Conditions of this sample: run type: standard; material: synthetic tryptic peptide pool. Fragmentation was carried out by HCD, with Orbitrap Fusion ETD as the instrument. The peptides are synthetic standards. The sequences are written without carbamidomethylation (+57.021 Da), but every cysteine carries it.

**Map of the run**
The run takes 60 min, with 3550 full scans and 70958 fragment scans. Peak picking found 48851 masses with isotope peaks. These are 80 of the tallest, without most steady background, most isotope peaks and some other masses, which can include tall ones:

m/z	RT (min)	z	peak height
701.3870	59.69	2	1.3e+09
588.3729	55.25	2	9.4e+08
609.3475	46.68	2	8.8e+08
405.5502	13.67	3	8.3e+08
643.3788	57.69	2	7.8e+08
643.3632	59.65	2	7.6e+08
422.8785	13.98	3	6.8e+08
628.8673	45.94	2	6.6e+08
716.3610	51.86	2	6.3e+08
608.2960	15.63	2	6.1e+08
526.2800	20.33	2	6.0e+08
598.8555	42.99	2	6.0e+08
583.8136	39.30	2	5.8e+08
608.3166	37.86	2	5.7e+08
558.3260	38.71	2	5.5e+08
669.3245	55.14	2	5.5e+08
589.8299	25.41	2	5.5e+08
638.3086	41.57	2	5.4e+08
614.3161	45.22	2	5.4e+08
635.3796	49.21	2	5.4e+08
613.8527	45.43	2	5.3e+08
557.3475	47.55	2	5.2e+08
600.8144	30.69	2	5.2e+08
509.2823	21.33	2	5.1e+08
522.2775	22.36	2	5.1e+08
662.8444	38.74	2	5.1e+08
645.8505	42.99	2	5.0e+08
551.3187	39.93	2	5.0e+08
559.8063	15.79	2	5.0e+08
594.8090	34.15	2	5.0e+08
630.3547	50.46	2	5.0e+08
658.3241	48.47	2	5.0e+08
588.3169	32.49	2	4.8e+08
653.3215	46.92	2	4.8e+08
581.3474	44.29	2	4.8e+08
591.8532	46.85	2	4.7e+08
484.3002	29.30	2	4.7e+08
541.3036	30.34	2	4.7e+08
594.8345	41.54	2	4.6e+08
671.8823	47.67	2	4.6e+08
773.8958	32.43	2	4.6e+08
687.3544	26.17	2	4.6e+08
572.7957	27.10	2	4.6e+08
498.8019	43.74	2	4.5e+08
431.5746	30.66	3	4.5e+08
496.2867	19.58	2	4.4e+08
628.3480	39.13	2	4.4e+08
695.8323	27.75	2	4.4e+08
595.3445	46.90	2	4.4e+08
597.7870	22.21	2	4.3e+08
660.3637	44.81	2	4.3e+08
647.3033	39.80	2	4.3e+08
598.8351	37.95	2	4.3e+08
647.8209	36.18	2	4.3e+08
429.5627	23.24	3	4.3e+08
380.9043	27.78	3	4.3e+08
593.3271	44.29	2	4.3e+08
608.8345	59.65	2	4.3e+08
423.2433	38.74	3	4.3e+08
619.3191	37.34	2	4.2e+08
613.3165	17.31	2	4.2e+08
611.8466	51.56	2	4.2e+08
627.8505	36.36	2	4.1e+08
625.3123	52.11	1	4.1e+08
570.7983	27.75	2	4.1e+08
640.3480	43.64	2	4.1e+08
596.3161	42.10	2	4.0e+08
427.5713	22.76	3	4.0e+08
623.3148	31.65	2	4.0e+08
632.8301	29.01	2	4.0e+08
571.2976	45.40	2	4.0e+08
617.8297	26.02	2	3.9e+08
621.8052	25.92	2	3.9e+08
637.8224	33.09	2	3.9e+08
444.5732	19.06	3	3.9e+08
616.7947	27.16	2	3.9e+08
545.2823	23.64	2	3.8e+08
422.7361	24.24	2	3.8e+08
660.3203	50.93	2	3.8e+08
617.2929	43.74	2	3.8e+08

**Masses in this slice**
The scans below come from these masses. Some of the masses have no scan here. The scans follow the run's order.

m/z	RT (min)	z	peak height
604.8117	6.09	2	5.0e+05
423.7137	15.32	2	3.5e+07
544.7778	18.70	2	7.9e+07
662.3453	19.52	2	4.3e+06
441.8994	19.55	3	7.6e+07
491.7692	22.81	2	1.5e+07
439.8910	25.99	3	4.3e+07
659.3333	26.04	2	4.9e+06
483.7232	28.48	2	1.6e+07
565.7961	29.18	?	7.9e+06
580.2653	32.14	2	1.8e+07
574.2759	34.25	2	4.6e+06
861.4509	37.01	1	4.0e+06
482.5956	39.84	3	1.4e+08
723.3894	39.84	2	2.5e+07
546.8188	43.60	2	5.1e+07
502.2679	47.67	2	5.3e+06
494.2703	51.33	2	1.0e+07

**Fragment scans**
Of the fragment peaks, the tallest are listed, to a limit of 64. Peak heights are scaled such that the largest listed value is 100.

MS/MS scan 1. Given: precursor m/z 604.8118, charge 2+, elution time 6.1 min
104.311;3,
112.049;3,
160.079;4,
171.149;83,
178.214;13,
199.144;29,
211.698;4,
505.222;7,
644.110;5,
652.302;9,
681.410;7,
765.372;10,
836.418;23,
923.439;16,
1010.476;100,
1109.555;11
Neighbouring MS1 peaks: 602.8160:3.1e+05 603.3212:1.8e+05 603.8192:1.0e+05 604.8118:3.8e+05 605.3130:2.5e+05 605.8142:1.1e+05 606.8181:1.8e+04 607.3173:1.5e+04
Putative peptide: VVSSALFNEDK
ID confidence: 99%
Interpreted peaks: a2+ 171.149, b2+ 199.144, y4+ 505.222, y5+ 652.302, y6+ 765.372, y7+ 836.418, y8+ 923.439, y9+ 1010.476, y10+ 1109.555

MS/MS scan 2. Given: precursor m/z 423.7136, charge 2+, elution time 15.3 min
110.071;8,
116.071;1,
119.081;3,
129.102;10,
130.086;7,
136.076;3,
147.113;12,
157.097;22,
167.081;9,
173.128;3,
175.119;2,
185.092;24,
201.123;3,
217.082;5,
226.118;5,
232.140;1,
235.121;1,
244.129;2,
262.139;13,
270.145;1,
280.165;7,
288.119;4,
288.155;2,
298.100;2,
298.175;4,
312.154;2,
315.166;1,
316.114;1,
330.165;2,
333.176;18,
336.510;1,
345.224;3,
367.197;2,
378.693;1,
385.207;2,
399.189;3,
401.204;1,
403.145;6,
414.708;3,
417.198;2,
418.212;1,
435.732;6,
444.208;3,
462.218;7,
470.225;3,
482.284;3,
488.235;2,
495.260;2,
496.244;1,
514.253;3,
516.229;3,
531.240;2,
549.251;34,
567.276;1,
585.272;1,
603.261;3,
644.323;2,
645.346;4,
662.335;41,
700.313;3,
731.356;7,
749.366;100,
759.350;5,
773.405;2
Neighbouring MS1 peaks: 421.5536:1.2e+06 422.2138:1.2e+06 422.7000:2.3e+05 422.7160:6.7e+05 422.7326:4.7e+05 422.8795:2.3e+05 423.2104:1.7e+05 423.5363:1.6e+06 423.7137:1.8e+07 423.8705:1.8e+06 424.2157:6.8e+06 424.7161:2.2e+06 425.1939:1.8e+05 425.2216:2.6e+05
Putative peptide: PSLSEADK
ID confidence: 99%
Interpreted peaks: y1-H2O+ 129.102, y1-NH3+ 130.086, y1+ 147.113, a2+ 157.097, b2-H2O+ 167.081, SL-CO internal 173.128, b2+ 185.092, SL internal 201.123, SE internal 217.082, y2-H2O+ 244.129, y2+ 262.139, SLS-H2O internal 270.145, b3-H2O+ 280.165, SEA internal 288.119, SLS internal 288.155, EAD-H2O internal 298.100, b3+ 298.175, LSE-H2O internal 312.154, y3-H2O+ 315.166, EAD internal 316.114, LSE internal 330.165, y3+ 333.176, b4-H2O+ 367.197, b4+ 385.207, LSEA internal 401.204, SEAD internal 403.145, precursor-H2O++ 414.708, SLSE internal 417.198, y4-H2O+ 444.208, y4+ 462.218, b5-H2O+ 496.244, b5+ 514.253, y5-H2O+ 531.240, y5+ 549.251, b6-H2O+ 567.276, y6-H2O+ 644.323, y6+ 662.335, b7+ 700.313, y7-H2O+ 731.356, y7+ 749.366

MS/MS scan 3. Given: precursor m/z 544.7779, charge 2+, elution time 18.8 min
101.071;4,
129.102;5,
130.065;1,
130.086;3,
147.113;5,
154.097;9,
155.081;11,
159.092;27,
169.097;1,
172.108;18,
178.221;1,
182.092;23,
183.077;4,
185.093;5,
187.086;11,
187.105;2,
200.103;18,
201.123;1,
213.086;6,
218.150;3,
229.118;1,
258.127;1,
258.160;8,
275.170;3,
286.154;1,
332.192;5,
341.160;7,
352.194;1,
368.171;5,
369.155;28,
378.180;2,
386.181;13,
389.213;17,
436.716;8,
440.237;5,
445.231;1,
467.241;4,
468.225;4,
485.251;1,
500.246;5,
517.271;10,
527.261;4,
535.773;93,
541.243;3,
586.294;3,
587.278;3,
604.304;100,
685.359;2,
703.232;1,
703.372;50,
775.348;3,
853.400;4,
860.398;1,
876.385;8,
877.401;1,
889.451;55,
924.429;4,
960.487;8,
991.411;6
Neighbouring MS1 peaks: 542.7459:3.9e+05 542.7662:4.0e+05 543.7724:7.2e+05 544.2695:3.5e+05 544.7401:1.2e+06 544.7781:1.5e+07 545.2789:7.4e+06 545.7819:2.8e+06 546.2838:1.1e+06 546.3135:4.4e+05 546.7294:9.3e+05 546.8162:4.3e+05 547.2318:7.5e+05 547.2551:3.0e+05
Putative peptide: QAWVSQGGGAK
ID confidence: 99%
Interpreted peaks: a1+ 101.071, y1-H2O+ 129.102, y1-NH3+ 130.086, y1+ 147.113, W immonium 159.092, VS-H2O internal 169.097, a2+ 172.108, b2-H2O+ 182.092, b2-NH3+ 183.077, VS internal 187.105, b2+ 200.103, y2-NH3+ 201.123, y2+ 218.150, AW internal 258.127, WV-CO internal 258.160, y3+ 275.170, WV internal 286.154, y4+ 332.192, y8++ 352.194, b3-H2O+ 368.171, b3-NH3+ 369.155, b3+ 386.181, y5+ 389.213, y9-NH3++ 436.716, y9++ 445.231, b4-H2O+ 467.241, b4-NH3+ 468.225, b4+ 485.251, y6-NH3+ 500.246, y6+ 517.271, precursor-H2O++ 535.773, y7-H2O+ 586.294, y7-NH3+ 587.278, y7+ 604.304, y8-H2O+ 685.359, y8+ 703.372, b9-H2O+ 853.400, y9+ 889.451, b10-H2O+ 924.429, y10+ 960.487

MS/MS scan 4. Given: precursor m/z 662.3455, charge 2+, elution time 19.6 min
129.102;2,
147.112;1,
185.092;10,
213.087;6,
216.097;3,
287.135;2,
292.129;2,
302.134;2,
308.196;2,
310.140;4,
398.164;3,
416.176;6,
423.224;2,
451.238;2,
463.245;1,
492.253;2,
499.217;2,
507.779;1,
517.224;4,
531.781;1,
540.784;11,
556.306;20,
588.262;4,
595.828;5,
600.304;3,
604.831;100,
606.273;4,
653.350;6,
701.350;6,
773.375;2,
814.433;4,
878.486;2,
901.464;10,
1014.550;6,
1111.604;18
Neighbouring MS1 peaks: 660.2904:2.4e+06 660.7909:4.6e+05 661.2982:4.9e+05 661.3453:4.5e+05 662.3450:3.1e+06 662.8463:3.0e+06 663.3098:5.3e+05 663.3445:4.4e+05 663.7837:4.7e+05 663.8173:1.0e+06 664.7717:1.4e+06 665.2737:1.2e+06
Putative peptide: DPPLSITHCRK
ID confidence: 99%
Interpreted peaks: y1-H2O+ 129.102, y1+ 147.112, a2+ 185.092, b2+ 213.087, b3-H2O+ 292.129, PPL internal 308.196, b3+ 310.140, b4+ 423.224, y7++ 451.238, y3+ 463.245, y8++ 507.779, y9++ 556.306, y10-H2O++ 595.828, y4+ 600.304, y10++ 604.831, y5+ 701.350, y6+ 814.433, y7+ 901.464, y8+ 1014.550, y9+ 1111.604

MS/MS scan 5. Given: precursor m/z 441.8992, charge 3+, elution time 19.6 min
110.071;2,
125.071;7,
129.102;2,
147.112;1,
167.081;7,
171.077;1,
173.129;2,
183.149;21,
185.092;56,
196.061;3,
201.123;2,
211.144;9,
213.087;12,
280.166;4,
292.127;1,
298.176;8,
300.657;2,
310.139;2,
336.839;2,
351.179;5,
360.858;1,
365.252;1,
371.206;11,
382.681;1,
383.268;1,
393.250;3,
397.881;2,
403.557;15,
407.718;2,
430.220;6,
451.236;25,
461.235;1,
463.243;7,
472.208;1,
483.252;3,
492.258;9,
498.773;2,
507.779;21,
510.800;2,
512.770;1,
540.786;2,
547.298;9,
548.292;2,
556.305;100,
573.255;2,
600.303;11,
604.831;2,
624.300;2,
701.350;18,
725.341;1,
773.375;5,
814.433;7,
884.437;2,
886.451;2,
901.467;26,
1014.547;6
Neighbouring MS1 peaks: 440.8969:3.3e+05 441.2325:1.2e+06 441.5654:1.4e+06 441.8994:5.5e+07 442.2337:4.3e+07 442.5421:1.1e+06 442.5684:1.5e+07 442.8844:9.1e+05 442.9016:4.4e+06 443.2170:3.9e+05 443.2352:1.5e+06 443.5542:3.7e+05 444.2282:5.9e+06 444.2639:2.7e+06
The same neutral mass as scan 4, in a different charge state and at about the same time. Shared peaks include scan 4's y5+, y6+, y7+, y7++, y8+, y8++, y9++ and y10++.
Putative peptide: DPPLSITHCRK
ID confidence: 99%
Interpreted peaks: H immonium 110.071, y1-H2O+ 129.102, y1+ 147.112, LS-CO internal 173.129, PL-CO internal 183.149, a2+ 185.092, LS internal 201.123, PL internal 211.144, b2+ 213.087, PLS-H2O internal 280.166, b3-H2O+ 292.127, PLS internal 298.176, y4++ 300.657, b3+ 310.139, y5++ 351.179, y9+++ 371.206, y10+++ 403.557, y6++ 407.718, y7++ 451.236, y3+ 463.243, y8-H2O++ 498.773, y8++ 507.779, y9-H2O++ 547.298, y9++ 556.305, y4+ 600.303, y10++ 604.831, y5+ 701.350, y6+ 814.433, y7-NH3+ 884.437, y7+ 901.467, y8+ 1014.547

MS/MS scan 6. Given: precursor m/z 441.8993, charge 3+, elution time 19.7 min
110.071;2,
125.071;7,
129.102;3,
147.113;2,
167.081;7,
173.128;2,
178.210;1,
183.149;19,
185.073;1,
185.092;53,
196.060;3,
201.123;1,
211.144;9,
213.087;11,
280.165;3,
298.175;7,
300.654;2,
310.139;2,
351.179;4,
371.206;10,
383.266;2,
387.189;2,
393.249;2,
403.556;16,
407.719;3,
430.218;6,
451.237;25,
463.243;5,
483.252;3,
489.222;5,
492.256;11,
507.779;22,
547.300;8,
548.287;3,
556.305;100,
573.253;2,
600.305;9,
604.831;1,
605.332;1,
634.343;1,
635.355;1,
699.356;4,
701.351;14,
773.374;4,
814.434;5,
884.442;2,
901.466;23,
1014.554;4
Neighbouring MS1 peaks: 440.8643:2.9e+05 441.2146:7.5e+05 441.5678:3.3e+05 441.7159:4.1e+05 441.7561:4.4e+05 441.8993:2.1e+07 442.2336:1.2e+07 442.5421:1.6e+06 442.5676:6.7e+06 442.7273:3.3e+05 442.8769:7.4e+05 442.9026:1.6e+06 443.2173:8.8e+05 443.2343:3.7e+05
The same precursor as scan 5 and at about the same time. Recurring here: scan 5's y7+, y7++, y8+, y8++, y9++, y9+++, y10++ and y10+++.
Putative peptide: DPPLSITHCRK
ID confidence: 99%
Interpreted peaks: H immonium 110.071, y1-H2O+ 129.102, y1+ 147.113, LS-CO internal 173.128, PL-CO internal 183.149, a2+ 185.092, LS internal 201.123, PL internal 211.144, b2+ 213.087, PLS-H2O internal 280.165, PLS internal 298.175, y4++ 300.654, b3+ 310.139, y5++ 351.179, y9+++ 371.206, y10+++ 403.556, y6++ 407.719, y7++ 451.237, y3+ 463.243, y8++ 507.779, y9-H2O++ 547.300, y9++ 556.305, y4+ 600.305, y10++ 604.831, b6-H2O+ 605.332, y5+ 701.351, y6+ 814.434, y7-NH3+ 884.442, y7+ 901.466, y8+ 1014.554

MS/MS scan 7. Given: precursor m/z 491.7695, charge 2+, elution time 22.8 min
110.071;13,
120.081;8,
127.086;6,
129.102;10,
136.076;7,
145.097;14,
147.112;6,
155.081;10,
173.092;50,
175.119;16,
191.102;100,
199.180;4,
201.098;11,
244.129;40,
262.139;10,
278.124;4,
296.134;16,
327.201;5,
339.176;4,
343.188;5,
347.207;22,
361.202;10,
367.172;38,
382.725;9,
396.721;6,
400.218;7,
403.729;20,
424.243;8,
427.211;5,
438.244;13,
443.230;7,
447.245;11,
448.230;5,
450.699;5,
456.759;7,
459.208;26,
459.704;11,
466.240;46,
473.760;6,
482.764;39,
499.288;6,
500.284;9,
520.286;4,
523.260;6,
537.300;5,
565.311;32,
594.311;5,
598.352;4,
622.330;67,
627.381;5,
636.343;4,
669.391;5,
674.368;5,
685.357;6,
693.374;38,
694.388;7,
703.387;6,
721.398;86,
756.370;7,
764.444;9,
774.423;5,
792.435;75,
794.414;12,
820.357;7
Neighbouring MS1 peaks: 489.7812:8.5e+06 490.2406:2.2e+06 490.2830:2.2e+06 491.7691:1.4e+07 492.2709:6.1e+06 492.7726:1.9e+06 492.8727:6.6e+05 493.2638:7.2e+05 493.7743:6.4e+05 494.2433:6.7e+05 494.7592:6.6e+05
Putative peptide: GTHAVVGVATA
ID confidence: 99%
Interpreted peaks: H immonium 110.071, y2-H2O+ 173.092, y2+ 191.102, y3-H2O+ 244.129, y3+ 262.139, b3-H2O+ 278.124, b3+ 296.134, AVVG internal 327.201, a4+ 339.176, b4+ 367.172, b9++ 396.721, y5-H2O+ 400.218, y9-H2O++ 403.729, b10-H2O++ 438.244, b10++ 447.245, b5-H2O+ 448.230, b5+ 466.240, precursor-H2O++ 482.764, y6-H2O+ 499.288, b6+ 565.311, y7-H2O+ 598.352, b7+ 622.330, y8-H2O+ 669.391, b8-H2O+ 703.387, b8+ 721.398, a9+ 764.444, b9-H2O+ 774.423, b9+ 792.435

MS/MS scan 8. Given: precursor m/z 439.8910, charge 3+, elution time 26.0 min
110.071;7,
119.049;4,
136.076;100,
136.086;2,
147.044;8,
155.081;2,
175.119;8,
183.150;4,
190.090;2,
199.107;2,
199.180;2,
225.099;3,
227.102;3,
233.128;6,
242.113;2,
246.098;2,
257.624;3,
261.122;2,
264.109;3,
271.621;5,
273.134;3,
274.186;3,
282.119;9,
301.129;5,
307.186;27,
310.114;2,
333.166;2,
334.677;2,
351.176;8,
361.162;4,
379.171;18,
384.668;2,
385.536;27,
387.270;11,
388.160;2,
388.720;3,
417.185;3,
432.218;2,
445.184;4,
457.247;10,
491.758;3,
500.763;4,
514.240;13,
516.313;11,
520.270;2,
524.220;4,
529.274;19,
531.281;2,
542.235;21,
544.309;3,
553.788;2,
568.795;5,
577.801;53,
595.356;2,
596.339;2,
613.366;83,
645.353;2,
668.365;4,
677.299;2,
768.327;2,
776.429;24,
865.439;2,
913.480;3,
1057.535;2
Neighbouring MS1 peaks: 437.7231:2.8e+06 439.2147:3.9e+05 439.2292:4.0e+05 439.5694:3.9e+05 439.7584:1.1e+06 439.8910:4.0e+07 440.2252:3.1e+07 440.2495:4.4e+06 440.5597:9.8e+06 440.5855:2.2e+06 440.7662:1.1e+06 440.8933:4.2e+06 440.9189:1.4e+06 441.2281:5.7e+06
Putative peptide: YPGSHYPEIVR
ID confidence: 99%
Interpreted peaks: H immonium 110.071, Y immonium 136.076, PG internal 155.081, y1+ 175.119, PE-CO internal 199.107, SH internal 225.099, PE internal 227.102, a2+ 233.128, PGS internal 242.113, b2+ 261.122, GSH-H2O internal 264.109, b5++ 271.621, HY-CO internal 273.134, y2+ 274.186, GSH internal 282.119, HY internal 301.129, y5++ 307.186, PGSH internal 379.171, y10+++ 385.536, y3+ 387.270, SHY internal 388.160, y6++ 388.720, GSHY internal 445.184, y7++ 457.247, y8-H2O++ 491.758, y8++ 500.763, a5+ 514.240, y4+ 516.313, y9-H2O++ 520.270, b5-H2O+ 524.220, y9++ 529.274, b5+ 542.235, y10-H2O++ 568.795, y10++ 577.801, y5-H2O+ 595.356, y5-NH3+ 596.339, y5+ 613.366, y6+ 776.429, y7+ 913.480, y9+ 1057.535

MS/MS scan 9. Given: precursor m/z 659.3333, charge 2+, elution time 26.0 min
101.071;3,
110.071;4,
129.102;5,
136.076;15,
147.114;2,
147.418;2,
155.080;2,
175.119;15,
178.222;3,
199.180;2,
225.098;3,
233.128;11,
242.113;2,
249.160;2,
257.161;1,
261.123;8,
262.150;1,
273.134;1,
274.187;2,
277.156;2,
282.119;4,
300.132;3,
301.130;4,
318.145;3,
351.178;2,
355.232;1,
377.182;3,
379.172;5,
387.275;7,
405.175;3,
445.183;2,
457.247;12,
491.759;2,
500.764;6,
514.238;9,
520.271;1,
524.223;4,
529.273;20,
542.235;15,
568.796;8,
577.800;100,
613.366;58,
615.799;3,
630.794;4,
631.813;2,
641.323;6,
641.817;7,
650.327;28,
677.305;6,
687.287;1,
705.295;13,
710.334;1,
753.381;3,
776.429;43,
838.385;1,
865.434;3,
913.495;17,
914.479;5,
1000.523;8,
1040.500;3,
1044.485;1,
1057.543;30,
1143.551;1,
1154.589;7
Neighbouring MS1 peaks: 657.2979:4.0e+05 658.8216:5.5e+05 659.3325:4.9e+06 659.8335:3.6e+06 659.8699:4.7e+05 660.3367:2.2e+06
The same neutral mass as scan 8, at another charge and at about the same time. The peaks in common include scan 8's y5+, y6+, y7+, y7++, y8++, y9+, y9++ and y10++.
Putative peptide: YPGSHYPEIVR
ID confidence: 99%
Interpreted peaks: H immonium 110.071, Y immonium 136.076, PG internal 155.080, y1+ 175.119, SH internal 225.098, a2+ 233.128, PGS internal 242.113, y2-NH3+ 257.161, b2+ 261.123, HY-CO internal 273.134, y2+ 274.187, GSH internal 282.119, b3-H2O+ 300.132, HY internal 301.130, b3+ 318.145, a4+ 377.182, PGSH internal 379.172, y3+ 387.275, b4+ 405.175, GSHY internal 445.183, y7++ 457.247, y8-H2O++ 491.759, y8++ 500.764, a5+ 514.238, y9-H2O++ 520.271, b5-H2O+ 524.223, y9++ 529.273, b5+ 542.235, y10-H2O++ 568.796, y10++ 577.800, y5+ 613.366, precursor-H2O++ 650.327, a6+ 677.305, b6-H2O+ 687.287, b6+ 705.295, y6+ 776.429, y7+ 913.495, y8+ 1000.523, b9+ 1044.485, y9+ 1057.543, b10+ 1143.551, y10+ 1154.589

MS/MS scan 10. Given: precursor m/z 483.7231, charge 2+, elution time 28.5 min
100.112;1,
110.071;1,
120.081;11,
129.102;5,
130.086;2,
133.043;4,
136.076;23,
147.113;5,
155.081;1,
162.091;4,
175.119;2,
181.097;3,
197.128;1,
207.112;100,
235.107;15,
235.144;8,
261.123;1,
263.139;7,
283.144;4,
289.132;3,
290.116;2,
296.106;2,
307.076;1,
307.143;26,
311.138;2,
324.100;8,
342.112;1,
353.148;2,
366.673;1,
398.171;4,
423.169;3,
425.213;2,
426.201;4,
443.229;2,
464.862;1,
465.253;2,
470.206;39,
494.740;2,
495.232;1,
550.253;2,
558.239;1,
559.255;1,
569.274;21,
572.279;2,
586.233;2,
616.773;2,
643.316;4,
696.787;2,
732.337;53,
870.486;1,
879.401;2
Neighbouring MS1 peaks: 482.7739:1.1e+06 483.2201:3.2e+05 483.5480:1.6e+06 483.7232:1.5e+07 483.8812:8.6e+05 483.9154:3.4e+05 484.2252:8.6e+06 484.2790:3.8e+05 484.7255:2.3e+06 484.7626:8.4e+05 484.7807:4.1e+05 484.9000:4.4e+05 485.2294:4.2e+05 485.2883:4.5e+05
Putative peptide: SFYVYCK
ID confidence: 99%
Interpreted peaks: F immonium 120.081, y1-H2O+ 129.102, y1-NH3+ 130.086, C(cam) immonium 133.043, Y immonium 136.076, y1+ 147.113, a2+ 207.112, b2+ 235.107, YV-CO internal 235.144, YV internal 263.139, FY-CO internal 283.144, y2-H2O+ 289.132, y2-NH3+ 290.116, YC-CO internal 296.106, y2+ 307.143, FY internal 311.138, YC internal 324.100, y5++ 366.673, b3+ 398.171, VYC internal 423.169, YVY internal 426.201, y3+ 470.206, y4+ 569.274, YVYC internal 586.233, y5+ 732.337, y6+ 879.401

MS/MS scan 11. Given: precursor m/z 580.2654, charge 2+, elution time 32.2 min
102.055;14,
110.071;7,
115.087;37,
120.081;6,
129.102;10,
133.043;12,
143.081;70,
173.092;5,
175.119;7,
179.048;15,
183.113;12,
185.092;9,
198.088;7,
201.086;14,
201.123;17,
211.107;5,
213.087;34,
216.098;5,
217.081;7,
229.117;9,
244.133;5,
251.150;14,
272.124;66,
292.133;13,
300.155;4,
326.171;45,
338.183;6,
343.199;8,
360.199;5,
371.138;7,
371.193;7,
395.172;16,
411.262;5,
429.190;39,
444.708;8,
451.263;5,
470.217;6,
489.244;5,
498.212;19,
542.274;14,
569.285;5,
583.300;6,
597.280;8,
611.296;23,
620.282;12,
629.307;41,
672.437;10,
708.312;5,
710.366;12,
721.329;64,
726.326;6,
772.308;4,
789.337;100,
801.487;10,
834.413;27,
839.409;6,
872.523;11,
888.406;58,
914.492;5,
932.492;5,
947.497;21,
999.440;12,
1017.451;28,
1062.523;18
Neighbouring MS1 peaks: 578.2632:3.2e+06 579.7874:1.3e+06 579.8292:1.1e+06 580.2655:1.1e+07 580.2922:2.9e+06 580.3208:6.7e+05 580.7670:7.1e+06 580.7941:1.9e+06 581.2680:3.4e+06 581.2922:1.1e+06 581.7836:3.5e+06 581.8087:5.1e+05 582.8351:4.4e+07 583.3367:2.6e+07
Putative peptide: AAEVCSLHLC
ID confidence: 99%
Interpreted peaks: E immonium 102.055, H immonium 110.071, a2+ 115.087, C(cam) immonium 133.043, b2+ 143.081, AE-CO internal 173.092, y1+ 179.048, SL-H2O internal 183.113, AE internal 201.086, SL internal 201.123, EV-H2O internal 211.107, EV internal 229.117, LH internal 251.150, b3+ 272.124, y2+ 292.133, AEV internal 300.155, SLH internal 338.183, a4+ 343.199, b4+ 371.193, y6++ 395.172, y3+ 429.190, y7++ 444.708, SLHL internal 451.263, CSLH internal 498.212, y4+ 542.274, y5-H2O+ 611.296, y5+ 629.307, y6+ 789.337, y7+ 888.406, y8-H2O+ 999.440, y8+ 1017.451

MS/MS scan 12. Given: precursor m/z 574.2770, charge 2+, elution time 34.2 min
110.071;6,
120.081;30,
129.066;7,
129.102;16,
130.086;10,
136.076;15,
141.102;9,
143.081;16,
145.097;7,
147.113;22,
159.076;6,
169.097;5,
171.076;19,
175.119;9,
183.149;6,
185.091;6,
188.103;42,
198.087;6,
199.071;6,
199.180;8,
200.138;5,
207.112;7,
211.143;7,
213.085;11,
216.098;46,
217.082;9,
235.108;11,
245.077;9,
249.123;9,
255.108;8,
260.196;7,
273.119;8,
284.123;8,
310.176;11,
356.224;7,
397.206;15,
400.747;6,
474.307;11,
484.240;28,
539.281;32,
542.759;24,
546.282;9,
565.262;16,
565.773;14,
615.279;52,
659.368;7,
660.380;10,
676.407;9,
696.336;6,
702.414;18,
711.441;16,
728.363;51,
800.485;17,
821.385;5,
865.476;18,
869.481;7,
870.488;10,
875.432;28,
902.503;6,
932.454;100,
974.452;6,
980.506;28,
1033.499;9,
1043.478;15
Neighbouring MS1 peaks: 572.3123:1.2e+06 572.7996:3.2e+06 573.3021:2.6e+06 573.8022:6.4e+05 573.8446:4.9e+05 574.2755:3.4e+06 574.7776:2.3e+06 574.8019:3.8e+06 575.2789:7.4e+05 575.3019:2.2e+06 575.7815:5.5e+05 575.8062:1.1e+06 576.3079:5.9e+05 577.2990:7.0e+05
Putative peptide: NTGFLMSSYK
ID confidence: 99%
Interpreted peaks: F immonium 120.081, y1-H2O+ 129.102, y1-NH3+ 130.086, Y immonium 136.076, y1+ 147.113, TG internal 159.076, a2+ 188.103, b2-H2O+ 198.087, b2-NH3+ 199.071, b2+ 216.098, b3-H2O+ 255.108, b3+ 273.119, y2+ 310.176, y3+ 397.206, y4+ 484.240, y5+ 615.279, y6+ 728.363, y7+ 875.432, y8+ 932.454, y9+ 1033.499

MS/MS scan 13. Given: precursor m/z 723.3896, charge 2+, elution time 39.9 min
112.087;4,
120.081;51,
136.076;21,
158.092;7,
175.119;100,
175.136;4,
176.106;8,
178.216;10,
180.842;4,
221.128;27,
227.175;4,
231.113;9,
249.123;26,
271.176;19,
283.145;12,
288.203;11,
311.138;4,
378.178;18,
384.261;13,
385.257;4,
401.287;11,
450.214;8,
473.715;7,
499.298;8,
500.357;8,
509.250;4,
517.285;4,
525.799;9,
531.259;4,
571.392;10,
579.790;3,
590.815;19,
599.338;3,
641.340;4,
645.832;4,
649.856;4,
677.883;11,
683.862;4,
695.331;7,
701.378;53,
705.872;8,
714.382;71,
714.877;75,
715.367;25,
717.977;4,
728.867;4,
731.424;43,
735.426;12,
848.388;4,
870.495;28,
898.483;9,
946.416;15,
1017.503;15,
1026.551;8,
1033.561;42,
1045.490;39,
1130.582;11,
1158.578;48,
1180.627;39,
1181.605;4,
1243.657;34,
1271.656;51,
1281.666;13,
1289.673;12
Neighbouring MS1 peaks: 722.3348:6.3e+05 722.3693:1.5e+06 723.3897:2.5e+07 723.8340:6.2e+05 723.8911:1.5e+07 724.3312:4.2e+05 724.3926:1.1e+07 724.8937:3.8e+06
Putative peptide: FTFYRCAVLLR
ID confidence: 99%
Interpreted peaks: R-NH3 immonium 112.087, F immonium 120.081, Y immonium 136.076, y1-NH3+ 158.092, y1+ 175.119, a2+ 221.128, LL internal 227.175, b2-H2O+ 231.113, b2+ 249.123, y2-NH3+ 271.176, FY-CO internal 283.145, y2+ 288.203, FY internal 311.138, b3-H2O+ 378.178, y3-NH3+ 384.261, y3+ 401.287, b7++ 473.715, y4+ 500.357, y8-NH3++ 517.285, y8++ 525.799, y5+ 571.392, b9++ 579.790, y9-NH3++ 590.815, y9++ 599.338, y10-NH3++ 641.340, y10++ 649.856, precursor-H2O++ 714.382, precursor-NH3++ 714.877, precursor-NH3++ iso1 715.367, y6+ 731.424, y7-NH3+ 870.495, b7+ 946.416, a8+ 1017.503, y8-NH3+ 1033.561, b8+ 1045.490, a9+ 1130.582, b9+ 1158.578, y9-NH3+ 1180.627, a10+ 1243.657, b10+ 1271.656, y10-NH3+ 1281.666

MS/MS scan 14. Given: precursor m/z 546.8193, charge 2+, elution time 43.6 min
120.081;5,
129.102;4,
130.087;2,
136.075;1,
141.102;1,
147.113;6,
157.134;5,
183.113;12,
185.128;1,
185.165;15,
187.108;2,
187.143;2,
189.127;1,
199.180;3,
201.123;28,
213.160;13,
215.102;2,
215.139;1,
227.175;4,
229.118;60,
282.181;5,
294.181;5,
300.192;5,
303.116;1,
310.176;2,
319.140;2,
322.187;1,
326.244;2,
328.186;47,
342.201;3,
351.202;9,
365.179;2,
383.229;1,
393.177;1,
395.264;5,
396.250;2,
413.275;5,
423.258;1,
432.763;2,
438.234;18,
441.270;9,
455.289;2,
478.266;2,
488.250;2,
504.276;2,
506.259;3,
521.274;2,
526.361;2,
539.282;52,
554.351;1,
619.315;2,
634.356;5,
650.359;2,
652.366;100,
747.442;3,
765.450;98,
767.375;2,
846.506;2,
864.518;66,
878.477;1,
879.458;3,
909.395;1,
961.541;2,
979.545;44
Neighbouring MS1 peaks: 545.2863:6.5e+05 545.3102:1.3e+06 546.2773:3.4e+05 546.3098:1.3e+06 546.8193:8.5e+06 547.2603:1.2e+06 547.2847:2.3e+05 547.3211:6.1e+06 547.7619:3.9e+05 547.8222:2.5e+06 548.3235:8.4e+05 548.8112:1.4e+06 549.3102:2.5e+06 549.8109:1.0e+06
Putative peptide: LDVLLTSGFK
ID confidence: 99%
Interpreted peaks: F immonium 120.081, y1-H2O+ 129.102, y1-NH3+ 130.087, y1+ 147.113, VL-CO internal 185.165, DV-CO internal 187.108, LT-CO internal 187.143, LL-CO internal 199.180, a2+ 201.123, VL internal 213.160, DV internal 215.102, LT internal 215.139, LL internal 227.175, b2+ 229.118, y2+ 294.181, a3+ 300.192, b3-H2O+ 310.176, VLL internal 326.244, b3+ 328.186, y3+ 351.202, y7++ 383.229, TSGF internal 393.177, a4+ 413.275, b4-H2O+ 423.258, y8++ 432.763, y4+ 438.234, b4+ 441.270, y5-H2O+ 521.274, a5+ 526.361, y5+ 539.282, b5+ 554.351, y6-H2O+ 634.356, y6+ 652.366, y7-H2O+ 747.442, y7+ 765.450, y8-H2O+ 846.506, y8+ 864.518, y9-H2O+ 961.541, y9+ 979.545

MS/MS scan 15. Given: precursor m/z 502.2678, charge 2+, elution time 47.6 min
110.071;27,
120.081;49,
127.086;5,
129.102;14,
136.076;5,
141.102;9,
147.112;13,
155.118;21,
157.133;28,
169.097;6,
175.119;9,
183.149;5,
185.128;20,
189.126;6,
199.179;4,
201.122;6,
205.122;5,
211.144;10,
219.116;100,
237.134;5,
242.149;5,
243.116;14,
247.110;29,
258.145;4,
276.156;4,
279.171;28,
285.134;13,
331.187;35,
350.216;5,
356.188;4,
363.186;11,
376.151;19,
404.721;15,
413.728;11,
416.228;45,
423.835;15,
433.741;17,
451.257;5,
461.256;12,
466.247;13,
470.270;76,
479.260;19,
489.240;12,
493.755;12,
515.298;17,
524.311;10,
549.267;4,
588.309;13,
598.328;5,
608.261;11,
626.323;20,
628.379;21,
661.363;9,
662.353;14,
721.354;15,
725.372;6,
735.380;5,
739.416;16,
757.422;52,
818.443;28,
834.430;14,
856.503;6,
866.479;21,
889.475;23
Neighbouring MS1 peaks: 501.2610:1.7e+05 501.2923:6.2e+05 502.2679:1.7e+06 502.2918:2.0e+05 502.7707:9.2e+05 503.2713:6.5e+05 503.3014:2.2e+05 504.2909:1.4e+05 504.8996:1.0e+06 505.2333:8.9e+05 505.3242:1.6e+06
Putative peptide: M[Oxidation]VELVHFL
ID confidence: 99%
Interpreted peaks: H immonium 110.071, F immonium 120.081, a2+ 219.116, VH internal 237.134, b2+ 247.110, y4++ 258.145, y2+ 279.171, HF internal 285.134, LVH internal 350.216, b6++ 363.186, b3+ 376.151, y3+ 416.228, precursor-CH4SO++ 470.270, ELVH internal 479.260, b4+ 489.240, precursor-NH3++ 493.755, y4+ 515.298, b5-CH4SO+ 524.311, b5+ 588.309, y5+ 628.379, b6-CH4SO+ 661.363, b6+ 725.372, y6-H2O+ 739.416, y6+ 757.422, y7+ 856.503

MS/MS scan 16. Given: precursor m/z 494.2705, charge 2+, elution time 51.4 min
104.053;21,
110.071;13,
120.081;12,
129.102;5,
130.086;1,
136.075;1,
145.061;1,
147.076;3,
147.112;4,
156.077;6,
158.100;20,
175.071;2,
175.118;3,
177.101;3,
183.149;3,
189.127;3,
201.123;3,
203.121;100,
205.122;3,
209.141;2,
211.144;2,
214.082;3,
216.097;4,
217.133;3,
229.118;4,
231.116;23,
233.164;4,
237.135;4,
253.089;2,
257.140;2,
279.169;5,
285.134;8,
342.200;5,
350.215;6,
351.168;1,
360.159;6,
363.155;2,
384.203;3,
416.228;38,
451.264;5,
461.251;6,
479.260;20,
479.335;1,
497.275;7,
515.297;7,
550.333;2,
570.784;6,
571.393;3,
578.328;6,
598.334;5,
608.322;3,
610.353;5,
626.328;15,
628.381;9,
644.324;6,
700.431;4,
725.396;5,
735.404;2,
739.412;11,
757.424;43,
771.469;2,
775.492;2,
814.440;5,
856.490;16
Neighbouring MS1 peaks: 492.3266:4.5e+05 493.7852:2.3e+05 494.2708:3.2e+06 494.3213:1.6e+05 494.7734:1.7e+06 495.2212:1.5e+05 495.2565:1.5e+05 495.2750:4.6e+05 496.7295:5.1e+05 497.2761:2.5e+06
Against scan 15, the neutral mass is about 15.99 Da lighter. Shared peaks include that scan's y2+, y3+, y4+, y5+, y6+ and y7+. Shifted by that mass: that scan's b2+ to 231.116, b3+ to 360.159.
Putative peptide: MVELVHFL
ID confidence: 99%
Interpreted peaks: M immonium 104.053, H immonium 110.071, F immonium 120.081, VE-CO internal 201.123, a2+ 203.121, VH-CO internal 209.141, VE internal 229.118, b2+ 231.116, VH internal 237.135, HF-CO internal 257.140, y2+ 279.169, HF internal 285.134, VEL internal 342.200, LVH internal 350.215, b3+ 360.159, VHF internal 384.203, y3+ 416.228, ELVH internal 479.260, y4+ 515.297, y5+ 628.381, y6-H2O+ 739.412, y6+ 757.424, y7+ 856.490

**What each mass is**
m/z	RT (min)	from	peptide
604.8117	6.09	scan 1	VVSSALFNEDK
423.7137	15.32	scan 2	PSLSEADK
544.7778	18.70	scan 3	QAWVSQGGGAK
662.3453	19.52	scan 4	DPPLSITHCRK
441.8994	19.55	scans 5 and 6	DPPLSITHCRK
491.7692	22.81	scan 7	GTHAVVGVATA
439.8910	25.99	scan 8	YPGSHYPEIVR
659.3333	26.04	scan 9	YPGSHYPEIVR
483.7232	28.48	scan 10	SFYVYCK
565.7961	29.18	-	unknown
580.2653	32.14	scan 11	AAEVCSLHLC
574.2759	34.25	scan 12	NTGFLMSSYK
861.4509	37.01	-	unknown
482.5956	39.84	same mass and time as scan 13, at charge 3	FTFYRCAVLLR
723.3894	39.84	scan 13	FTFYRCAVLLR
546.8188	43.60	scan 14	LDVLLTSGFK
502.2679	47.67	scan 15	M[Oxidation]VELVHFL
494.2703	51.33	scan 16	MVELVHFL